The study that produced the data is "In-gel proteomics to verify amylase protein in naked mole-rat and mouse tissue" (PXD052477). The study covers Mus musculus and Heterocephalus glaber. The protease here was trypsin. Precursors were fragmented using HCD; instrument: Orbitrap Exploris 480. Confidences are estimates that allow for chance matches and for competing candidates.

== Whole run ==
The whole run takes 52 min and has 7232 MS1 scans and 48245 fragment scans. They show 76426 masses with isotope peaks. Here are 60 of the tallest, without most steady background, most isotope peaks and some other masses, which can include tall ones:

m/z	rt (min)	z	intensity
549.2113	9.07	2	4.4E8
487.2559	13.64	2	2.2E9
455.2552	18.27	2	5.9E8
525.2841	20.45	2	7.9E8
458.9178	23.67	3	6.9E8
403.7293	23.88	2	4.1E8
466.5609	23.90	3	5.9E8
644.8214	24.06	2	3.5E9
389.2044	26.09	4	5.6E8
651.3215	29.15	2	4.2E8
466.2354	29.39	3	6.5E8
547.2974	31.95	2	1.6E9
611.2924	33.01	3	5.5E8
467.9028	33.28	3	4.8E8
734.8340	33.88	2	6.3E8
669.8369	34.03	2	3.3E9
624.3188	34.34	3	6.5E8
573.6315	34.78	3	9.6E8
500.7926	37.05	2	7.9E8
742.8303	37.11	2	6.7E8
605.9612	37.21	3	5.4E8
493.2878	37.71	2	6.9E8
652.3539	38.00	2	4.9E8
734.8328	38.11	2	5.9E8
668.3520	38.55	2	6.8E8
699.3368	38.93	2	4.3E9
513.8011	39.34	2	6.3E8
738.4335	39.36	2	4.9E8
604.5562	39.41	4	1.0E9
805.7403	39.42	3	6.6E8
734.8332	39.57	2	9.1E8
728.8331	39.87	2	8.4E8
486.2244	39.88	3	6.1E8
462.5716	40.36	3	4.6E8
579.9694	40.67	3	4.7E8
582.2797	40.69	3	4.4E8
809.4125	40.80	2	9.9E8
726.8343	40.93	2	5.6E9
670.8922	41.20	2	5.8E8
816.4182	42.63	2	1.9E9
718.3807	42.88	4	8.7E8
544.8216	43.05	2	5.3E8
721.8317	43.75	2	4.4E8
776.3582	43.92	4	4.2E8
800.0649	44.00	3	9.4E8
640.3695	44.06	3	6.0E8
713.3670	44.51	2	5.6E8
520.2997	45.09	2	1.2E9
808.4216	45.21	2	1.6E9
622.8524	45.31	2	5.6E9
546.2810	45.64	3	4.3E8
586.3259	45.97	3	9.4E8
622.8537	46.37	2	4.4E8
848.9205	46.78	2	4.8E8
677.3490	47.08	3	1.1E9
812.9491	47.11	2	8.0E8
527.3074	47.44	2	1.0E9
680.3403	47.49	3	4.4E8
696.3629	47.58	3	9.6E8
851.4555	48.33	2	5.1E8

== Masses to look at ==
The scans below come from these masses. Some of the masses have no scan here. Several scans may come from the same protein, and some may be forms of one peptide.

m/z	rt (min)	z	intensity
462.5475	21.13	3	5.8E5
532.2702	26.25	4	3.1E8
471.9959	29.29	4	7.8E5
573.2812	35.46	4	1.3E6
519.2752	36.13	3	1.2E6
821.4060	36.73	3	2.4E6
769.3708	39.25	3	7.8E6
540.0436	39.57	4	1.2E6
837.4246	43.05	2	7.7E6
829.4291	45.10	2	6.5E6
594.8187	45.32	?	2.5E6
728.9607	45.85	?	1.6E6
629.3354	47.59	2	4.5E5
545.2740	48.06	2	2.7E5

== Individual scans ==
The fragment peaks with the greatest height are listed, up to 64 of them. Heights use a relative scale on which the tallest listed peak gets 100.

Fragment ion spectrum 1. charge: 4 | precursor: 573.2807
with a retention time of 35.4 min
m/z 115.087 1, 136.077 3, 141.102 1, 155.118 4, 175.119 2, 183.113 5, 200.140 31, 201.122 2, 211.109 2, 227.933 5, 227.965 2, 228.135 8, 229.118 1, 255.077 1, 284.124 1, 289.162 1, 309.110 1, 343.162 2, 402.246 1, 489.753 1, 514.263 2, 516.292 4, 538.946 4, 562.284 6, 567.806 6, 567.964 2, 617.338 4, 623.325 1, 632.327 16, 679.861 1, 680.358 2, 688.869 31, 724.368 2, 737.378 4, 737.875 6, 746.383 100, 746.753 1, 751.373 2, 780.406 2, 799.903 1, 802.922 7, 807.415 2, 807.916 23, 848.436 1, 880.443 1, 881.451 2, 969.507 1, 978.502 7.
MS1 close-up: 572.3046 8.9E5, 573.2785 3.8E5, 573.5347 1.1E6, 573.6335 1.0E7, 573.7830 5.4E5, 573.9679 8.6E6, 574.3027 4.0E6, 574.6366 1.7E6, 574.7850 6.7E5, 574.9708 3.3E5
Explained peaks: nothing assigned
Proposed sequence: not identified
Some peaks fit a peptide that may have been co-isolated: NLDIERPTYTNLNR [z=3] - y1 175.119, b2 228.135, y2 289.162, b3 343.162, y3 402.246, y4 516.292, y5 617.338, y7 881.451, y8 978.502

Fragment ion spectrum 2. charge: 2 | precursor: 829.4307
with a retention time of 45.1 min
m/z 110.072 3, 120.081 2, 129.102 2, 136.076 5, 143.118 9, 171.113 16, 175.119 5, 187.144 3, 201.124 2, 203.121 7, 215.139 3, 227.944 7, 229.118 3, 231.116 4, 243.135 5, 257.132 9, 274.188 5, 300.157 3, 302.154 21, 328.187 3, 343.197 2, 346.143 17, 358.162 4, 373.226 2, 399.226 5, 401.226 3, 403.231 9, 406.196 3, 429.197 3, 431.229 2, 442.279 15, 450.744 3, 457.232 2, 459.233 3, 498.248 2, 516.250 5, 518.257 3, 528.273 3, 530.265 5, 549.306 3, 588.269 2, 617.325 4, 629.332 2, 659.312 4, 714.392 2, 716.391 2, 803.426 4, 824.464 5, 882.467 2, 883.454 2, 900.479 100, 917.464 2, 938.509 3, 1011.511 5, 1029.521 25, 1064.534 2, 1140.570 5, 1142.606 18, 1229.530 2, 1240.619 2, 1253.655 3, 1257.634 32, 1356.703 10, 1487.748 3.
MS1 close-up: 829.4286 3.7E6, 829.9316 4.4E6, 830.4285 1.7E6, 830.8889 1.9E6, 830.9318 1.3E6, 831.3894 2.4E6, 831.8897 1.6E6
Explained peaks:
175.119,y1 +R
274.188,y2 +V
403.231,y3 +E
518.257,y4 +D
617.325,y5 +V
716.391,y6 +V
803.426,y7 +S
900.479,y8 +P
450.744,y8 2+
1029.521,y9 +E
1142.606,y10 +L
1257.634,y11 +D
1356.703,y12 +V
1487.748,y13 +M
171.113,b2 +AV
302.154,b3 +M
401.226,b4 +V
516.250,b5 +D
629.332,b6 +L
882.467,y8-H2O
883.454,y8-NH3
1011.511,y9-H2O
143.118,a2
373.226,a4
201.124,int. DL-CO
203.121,int. VM-CO
215.139,int. LE-CO
229.118,int. DL
231.116,int. VM
243.135,int. LE
328.187,int. VDL
346.143,int. MVD
358.162,int. DLE
457.232,int. VDLE
Proposed sequence: AVMVDLEPSVVDEVR (99%)
Protein: Tubulin alpha chain (GW7_16361, G5BWP1, Heterocephalus glaber)

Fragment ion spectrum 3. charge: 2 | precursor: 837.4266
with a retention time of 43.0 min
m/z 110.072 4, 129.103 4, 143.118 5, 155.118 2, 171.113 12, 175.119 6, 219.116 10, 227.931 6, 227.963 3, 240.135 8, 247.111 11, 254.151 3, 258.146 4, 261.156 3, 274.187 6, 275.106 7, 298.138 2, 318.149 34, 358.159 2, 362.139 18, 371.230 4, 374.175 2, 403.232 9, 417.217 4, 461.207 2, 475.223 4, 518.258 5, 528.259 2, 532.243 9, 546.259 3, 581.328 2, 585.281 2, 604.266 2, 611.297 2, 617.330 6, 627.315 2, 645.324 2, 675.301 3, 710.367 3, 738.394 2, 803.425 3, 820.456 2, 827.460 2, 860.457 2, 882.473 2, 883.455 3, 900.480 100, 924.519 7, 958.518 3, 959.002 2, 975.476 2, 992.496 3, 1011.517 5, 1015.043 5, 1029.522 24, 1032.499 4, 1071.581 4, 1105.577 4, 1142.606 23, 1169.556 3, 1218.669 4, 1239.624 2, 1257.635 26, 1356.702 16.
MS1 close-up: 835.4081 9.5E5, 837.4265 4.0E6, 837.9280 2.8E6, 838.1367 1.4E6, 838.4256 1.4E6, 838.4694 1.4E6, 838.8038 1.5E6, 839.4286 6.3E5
Relative to scan 2, this peptide measures about 15.99 Da heavier. Recurring here: that scan's y4, y5, y7, y8, y9, y10, y11 and y12. Moved by the same mass: scan 2's b3 to 318.149, b4 to 417.217, b5 to 532.243, b6 to 645.324.
Explained peaks:
175.119,y1 +R
274.187,y2 +V
403.232,y3 +E
518.258,y4 +D
617.330,y5 +V
803.425,y7 +SV
900.480,y8 +P
1029.522,y9 +E
1142.606,y10 +L
1257.635,y11 +D
1356.702,y12 +V
171.113,b2 +AV
318.149,b3 +M[Oxidation]
417.217,b4 +V
532.243,b5 +D
645.324,b6 +L
882.473,y8-H2O
883.455,y8-NH3
1011.517,y9-H2O
1239.624,y11-H2O
254.151,b3-CH4SO
581.328,b6-CH4SO
627.315,b6-H2O
143.118,a2
219.116,int. VM[Oxidation]-CO
247.111,int. VM[Oxidation]
358.159,int. DLE
362.139,int. M[Oxidation]VD
461.207,int. VM[Oxidation]VD
475.223,int. M[Oxidation]VDL
Proposed sequence: AVM[Oxidation]VDLEPSVVDEVR (99%)
Protein: Tubulin alpha chain (GW7_16361, G5BWP1, Heterocephalus glaber)
Further peaks fit a co-eluting peptide: GTVIIIANHGDRIDIPPGAVLENK [z=3] - b3 258.146, y2 261.156, b4 371.230, y8 827.460, y9 924.519

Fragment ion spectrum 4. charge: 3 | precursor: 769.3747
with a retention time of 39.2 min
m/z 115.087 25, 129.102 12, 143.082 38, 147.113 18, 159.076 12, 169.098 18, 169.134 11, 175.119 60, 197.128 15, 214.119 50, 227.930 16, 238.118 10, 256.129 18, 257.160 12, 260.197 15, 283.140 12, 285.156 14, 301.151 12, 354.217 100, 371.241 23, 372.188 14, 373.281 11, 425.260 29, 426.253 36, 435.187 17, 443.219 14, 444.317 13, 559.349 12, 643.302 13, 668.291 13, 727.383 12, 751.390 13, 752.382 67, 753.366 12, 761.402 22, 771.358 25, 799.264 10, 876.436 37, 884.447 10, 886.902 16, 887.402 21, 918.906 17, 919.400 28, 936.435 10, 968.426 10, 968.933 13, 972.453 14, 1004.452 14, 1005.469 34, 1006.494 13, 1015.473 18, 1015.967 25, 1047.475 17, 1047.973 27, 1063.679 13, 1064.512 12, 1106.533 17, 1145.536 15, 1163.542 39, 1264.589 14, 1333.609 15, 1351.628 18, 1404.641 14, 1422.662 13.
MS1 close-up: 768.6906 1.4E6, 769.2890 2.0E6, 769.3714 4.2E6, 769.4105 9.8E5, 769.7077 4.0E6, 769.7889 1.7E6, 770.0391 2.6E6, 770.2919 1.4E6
Explained peaks:
147.113,y1 +K
260.197,y2 +L
373.281,y3 +L
444.317,y4 +A
559.349,y5 +D
761.402,y7 +SD
876.436,y8 +D
1005.469,y9 +E
1106.533,y10 +T
1163.542,y11 +G
1264.589,y12 +T
1351.628,y13 +S
1422.662,y14 +A
143.082,b2 +AA
214.119,b3 +A
285.156,b4 +A
372.188,b5 +S
443.219,b6 +A
643.302,b8 +AE
771.358,b10 +AG
884.447,b11 +I
129.102,y1-H2O
1145.536,y11-H2O
1333.609,y13-H2O
1404.641,y14-H2O
115.087,a2
257.160,a4
301.151,int. AAAS
Proposed sequence: AAAASAAEAGIASTGTEDSDDALLK (99%)
Protein: 26S proteasome non-ATPase regulatory subunit 4 (PSMD4, A0A0P6IYR6, Heterocephalus glaber)

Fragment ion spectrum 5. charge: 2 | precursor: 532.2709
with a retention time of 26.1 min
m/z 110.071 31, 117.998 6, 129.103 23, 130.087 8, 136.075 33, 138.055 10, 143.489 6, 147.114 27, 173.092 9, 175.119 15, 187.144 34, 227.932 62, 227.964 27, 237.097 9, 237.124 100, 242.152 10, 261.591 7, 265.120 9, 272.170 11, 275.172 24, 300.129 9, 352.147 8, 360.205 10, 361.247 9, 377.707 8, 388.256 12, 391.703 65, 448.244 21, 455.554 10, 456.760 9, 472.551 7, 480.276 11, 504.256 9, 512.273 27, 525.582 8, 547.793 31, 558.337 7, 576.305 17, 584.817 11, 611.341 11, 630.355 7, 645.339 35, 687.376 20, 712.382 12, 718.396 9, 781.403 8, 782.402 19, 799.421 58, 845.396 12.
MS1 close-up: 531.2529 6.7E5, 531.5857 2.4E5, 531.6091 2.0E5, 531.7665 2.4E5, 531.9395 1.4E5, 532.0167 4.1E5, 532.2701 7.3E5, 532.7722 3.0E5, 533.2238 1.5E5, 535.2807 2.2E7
Explained peaks:
147.114,y1 +K
361.247,y3 +TL
611.341,y5 +SY
712.382,y6 +T
799.421,y7 +S
265.120,b2 +TY
352.147,b3 +S
129.103,y1-H2O
130.087,y1-NH3
781.403,y7-H2O
782.402,y7-NH3
391.703,y7-NH3 2+
237.124,a2
136.075,imm Y
Proposed sequence: TYSTSYTLK (85%)
Protein: glucuronosyltransferase (LOC101700403, A0AAX6Q8V1, Heterocephalus glaber)

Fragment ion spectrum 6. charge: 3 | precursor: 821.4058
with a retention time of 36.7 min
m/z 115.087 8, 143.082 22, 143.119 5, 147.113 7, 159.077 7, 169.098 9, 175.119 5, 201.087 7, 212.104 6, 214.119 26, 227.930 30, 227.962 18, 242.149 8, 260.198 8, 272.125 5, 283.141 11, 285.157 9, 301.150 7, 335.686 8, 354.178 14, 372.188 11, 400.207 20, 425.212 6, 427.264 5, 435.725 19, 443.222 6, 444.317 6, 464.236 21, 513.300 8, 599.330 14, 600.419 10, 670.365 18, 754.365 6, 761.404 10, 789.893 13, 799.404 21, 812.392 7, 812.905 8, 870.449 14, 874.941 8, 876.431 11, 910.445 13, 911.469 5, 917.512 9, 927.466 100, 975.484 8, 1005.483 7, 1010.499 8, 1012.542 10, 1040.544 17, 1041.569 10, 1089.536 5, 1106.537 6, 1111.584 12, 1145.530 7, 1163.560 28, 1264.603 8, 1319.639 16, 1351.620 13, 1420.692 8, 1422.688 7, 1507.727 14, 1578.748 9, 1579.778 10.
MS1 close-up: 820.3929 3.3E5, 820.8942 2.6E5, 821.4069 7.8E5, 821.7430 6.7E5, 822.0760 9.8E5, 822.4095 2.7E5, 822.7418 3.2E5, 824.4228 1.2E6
Against scan 4, the neutral mass is about 156.09 Da heavier. The peaks in common include scan 4's y4, y7, y8, y9, y10, y11, y12 and y13. Moved by the same mass: scan 4's b8 to 799.404 (b9 here), b10 to 927.466 (b11 here), b11 to 1040.544 (b12 here).
Explained peaks:
147.113,y1 +K
260.198,y2 +L
444.317,y4 +AL
761.404,y7 +SDD
876.431,y8 +D
1005.483,y9 +E
1106.537,y10 +T
1163.560,y11 +G
1264.603,y12 +T
1351.620,y13 +S
599.330,b7
670.365,b8 +A
335.686,b8 2+
799.404,b9 +E
400.207,b9 2+
870.449,b10 +A
435.725,b10 2+
927.466,b11 +G
464.236,b11 2+
1040.544,b12 +I
1111.584,b13 +A
1145.530,y11-H2O
910.445,b11-NH3
115.087,int. AA-CO
143.082,int. AA
159.077,int. AS
201.087,int. AE
214.119,int. AAA
242.149,int. AGI
272.125,int. AAE
285.157,int. AAAA
301.150,int. AAAS
Proposed sequence: RAAAASAAEAGIASTGTEDSDDALLK (99%)
Protein: 26S proteasome non-ATPase regulatory subunit 4 (PSMD4, A0A0P6IYR6, Heterocephalus glaber)

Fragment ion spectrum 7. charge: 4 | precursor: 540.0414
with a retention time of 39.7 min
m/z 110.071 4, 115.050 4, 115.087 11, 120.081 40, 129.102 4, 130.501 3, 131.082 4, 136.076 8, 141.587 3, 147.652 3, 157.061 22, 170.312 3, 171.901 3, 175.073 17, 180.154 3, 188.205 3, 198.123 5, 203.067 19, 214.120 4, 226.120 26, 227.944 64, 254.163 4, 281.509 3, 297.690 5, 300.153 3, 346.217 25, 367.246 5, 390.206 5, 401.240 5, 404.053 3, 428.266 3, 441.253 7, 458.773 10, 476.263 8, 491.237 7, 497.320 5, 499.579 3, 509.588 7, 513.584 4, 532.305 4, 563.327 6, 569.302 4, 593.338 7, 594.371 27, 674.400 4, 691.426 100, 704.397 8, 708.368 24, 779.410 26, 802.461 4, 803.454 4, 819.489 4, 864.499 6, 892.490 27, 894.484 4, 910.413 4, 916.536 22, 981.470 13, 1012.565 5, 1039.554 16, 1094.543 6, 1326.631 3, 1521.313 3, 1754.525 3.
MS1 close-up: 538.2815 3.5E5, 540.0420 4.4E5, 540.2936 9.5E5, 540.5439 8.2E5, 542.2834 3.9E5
Explained peaks:
497.320,y4
594.371,y5 +P
297.690,y5 2+
691.426,y6 +P
346.217,y6 2+
819.489,y7 +Q
916.536,y8 +P
458.773,y8 2+
532.305,y9 2+ +F
203.067,b2 +SD
569.302,b5 +PRL
981.470,b9
491.237,b9 2+
1094.543,b10 +I
129.102,y1-H2O
674.400,y6-NH3
802.461,y7-NH3
175.073,a2
198.123,int. PQ-CO
226.120,int. PQ
254.163,int. PR
300.153,int. DAI
367.246,int. PRL
593.338,int. PRLPE
708.368,int. PRLPED
120.081,imm F
Proposed sequence: SDPRLPEDAIFPQPPPRPK (99%)
Protein: ADP-ribosylation factor-binding protein GGA1 (GW7_02555, G5AYX4, Heterocephalus glaber)

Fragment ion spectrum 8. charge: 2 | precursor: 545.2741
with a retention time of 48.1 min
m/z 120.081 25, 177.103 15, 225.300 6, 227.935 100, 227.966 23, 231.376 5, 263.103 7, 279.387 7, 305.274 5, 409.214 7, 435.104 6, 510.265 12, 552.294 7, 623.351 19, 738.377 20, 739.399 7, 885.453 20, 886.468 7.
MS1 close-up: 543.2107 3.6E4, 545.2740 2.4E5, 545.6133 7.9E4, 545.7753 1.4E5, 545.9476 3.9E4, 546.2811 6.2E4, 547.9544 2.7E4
Explained peaks:
409.214,y3 +FSR
510.265,y4 +T
623.351,y5 +I
738.377,y6 +D
885.453,y7 +F
177.103,a2
120.081,imm F
Proposed sequence: GFFDITFSR (99%)
Protein: glucuronosyltransferase (LOC101700403, A0AAX6Q8V1, Heterocephalus glaber)

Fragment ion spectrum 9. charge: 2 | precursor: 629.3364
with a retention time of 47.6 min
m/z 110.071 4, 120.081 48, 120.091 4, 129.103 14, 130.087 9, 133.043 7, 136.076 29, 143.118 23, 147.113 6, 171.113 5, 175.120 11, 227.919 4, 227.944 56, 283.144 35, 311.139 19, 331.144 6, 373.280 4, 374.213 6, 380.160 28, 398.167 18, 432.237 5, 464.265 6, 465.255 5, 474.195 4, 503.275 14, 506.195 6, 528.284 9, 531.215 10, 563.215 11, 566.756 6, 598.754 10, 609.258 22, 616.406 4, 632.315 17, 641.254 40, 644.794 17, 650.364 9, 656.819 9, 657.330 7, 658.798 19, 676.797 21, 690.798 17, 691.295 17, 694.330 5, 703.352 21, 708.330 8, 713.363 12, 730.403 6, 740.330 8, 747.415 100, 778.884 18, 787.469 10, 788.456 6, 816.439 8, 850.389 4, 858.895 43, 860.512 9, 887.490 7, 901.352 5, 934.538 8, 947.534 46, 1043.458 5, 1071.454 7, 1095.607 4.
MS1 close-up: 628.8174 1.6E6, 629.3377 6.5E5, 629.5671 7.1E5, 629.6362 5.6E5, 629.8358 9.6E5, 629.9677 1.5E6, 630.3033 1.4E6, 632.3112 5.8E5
Explained peaks:
175.120,y1 +R
464.265,y4 +AFA
650.364,y6 +SV
747.415,y7 +P
374.213,y7 2+
860.512,y8 +L
947.534,y9 +S
311.139,b2 +YF
398.167,b3 +S
730.403,y7-NH3
380.160,b3-H2O
283.144,a2
120.081,imm F
136.076,imm Y
Proposed sequence: YFSLPSVAFAR (99%)
Protein: glucuronosyltransferase (LOC101700403, A0AAX6Q8V1, Heterocephalus glaber)

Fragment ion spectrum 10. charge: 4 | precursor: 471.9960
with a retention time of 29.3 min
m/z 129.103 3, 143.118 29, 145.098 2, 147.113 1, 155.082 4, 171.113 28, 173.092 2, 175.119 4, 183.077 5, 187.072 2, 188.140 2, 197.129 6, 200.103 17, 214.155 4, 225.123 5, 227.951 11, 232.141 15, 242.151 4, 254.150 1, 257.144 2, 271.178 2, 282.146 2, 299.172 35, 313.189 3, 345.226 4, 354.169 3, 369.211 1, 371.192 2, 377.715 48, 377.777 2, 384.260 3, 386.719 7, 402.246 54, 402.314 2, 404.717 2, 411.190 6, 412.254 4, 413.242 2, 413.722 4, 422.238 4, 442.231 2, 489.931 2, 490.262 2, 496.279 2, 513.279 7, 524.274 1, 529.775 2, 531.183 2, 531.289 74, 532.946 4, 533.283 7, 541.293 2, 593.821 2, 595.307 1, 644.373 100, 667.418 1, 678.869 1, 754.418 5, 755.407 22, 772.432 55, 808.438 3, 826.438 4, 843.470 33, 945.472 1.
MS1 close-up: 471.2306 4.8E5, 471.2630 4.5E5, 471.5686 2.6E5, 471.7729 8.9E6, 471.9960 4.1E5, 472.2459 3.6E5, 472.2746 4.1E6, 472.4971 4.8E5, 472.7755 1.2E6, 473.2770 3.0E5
Explained peaks: nothing assigned
Proposed sequence: not identified

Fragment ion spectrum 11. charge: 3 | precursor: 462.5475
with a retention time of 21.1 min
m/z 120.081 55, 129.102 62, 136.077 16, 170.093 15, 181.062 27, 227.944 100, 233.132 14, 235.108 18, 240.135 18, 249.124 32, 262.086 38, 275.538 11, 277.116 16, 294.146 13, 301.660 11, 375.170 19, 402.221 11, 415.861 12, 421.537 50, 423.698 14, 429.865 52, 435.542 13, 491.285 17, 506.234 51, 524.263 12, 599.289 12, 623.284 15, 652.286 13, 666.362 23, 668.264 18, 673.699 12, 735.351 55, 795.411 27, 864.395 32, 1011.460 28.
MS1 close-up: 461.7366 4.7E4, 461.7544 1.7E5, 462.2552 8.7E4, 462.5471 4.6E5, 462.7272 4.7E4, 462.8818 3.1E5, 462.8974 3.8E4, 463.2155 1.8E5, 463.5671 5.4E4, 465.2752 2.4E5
Explained peaks:
491.285,y4
735.351,y6 +DE
864.395,y7 +E
1011.460,y8 +F
506.234,y8 2+
262.086,b2 +NM[Oxidation]
375.170,b3 +I
129.102,y1-H2O
301.660,y5-H2O 2+
423.698,y7-H2O 2+
120.081,imm F
Proposed sequence: NM[Oxidation]IFEDEEKSK (99%)
Protein: ADP-ribosylation factor-binding protein GGA1 (GW7_02555, G5AYX4, Heterocephalus glaber)

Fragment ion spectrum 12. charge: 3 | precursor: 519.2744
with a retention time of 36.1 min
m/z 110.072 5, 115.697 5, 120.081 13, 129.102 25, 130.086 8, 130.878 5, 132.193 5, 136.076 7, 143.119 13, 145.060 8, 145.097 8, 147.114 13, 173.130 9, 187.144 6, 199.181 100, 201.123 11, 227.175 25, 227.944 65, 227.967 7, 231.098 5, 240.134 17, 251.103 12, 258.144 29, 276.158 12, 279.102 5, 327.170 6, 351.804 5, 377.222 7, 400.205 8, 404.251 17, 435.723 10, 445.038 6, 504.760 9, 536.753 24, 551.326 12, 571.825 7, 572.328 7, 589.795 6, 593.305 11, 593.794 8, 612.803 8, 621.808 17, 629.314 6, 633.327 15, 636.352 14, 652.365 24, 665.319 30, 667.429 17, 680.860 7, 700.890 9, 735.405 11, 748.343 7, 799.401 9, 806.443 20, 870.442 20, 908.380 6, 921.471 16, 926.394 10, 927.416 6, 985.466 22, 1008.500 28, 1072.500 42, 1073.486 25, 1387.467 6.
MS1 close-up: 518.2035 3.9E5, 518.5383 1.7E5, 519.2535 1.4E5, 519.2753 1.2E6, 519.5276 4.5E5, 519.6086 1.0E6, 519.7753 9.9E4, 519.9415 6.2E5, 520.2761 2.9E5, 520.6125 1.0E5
Explained peaks:
147.114,y1 +K
276.158,y2 +E
404.251,y3 +K
551.326,y4 +F
652.365,y5 +T
799.401,y6 +M[Oxidation]
400.205,y6 2+
870.442,y7 +A
435.723,y7 2+
985.466,y8 +D
1072.500,y9 +S
536.753,y9 2+
593.305,y10 2+ +L
621.808,y11 2+ +G
665.319,y12 2+ +S
227.175,b2 +LL
129.102,y1-H2O
130.086,y1-NH3
258.144,y2-H2O
735.405,y6-CH4SO
806.443,y7-CH4SO
921.471,y8-CH4SO
1008.500,y9-CH4SO
612.803,y11-H2O 2+
633.327,y12-CH4SO 2+
199.181,a2
145.060,int. SG
173.130,int. LS-CO
201.123,int. LS
120.081,imm F
Proposed sequence: LLSGLSDAM[Oxidation]TFKEK (99%)
Protein: glucuronosyltransferase (LOC101700403, A0AAX6Q8V1, Heterocephalus glaber)

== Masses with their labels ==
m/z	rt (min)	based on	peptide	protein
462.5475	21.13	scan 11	NM[Oxidation]IFEDEEKSK	ADP-ribosylation factor-binding protein GGA1 (G5AYX4)
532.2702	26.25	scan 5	TYSTSYTLK	glucuronosyltransferase (A0AAX6Q8V1)
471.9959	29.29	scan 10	no label	-
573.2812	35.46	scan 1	no label	-
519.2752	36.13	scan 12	LLSGLSDAM[Oxidation]TFKEK	glucuronosyltransferase (A0AAX6Q8V1)
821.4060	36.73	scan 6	RAAAASAAEAGIASTGTEDSDDALLK	PSMD4
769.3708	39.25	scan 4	AAAASAAEAGIASTGTEDSDDALLK	PSMD4
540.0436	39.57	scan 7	SDPRLPEDAIFPQPPPRPK	ADP-ribosylation factor-binding protein GGA1 (G5AYX4)
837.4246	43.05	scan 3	AVM[Oxidation]VDLEPSVVDEVR	Tubulin alpha chain (G5BWP1)
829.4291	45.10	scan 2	AVMVDLEPSVVDEVR	Tubulin alpha chain (G5BWP1)
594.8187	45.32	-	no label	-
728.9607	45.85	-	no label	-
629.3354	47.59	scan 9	YFSLPSVAFAR	glucuronosyltransferase (A0AAX6Q8V1)
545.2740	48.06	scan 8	GFFDITFSR	glucuronosyltransferase (A0AAX6Q8V1)

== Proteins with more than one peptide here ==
- Scans 4 and 6: 2 peptides of 26S proteasome non-ATPase regulatory subunit 4 (PSMD4, A0A0P6IYR6, Heterocephalus glaber). These scans cover residues 237-262 of its 377 residues.
- Scans 5, 8, 9 and 12: 4 peptides of glucuronosyltransferase (LOC101700403, A0AAX6Q8V1, Heterocephalus glaber). These scans cover residues 113-121, 152-160, 197-207 and 230-243 of its 333 residues.
- Scans 7 and 11: 2 peptides of ADP-ribosylation factor-binding protein GGA1 (GW7_02555, G5AYX4, Heterocephalus glaber). These scans cover residues 212-241 of its 786 residues.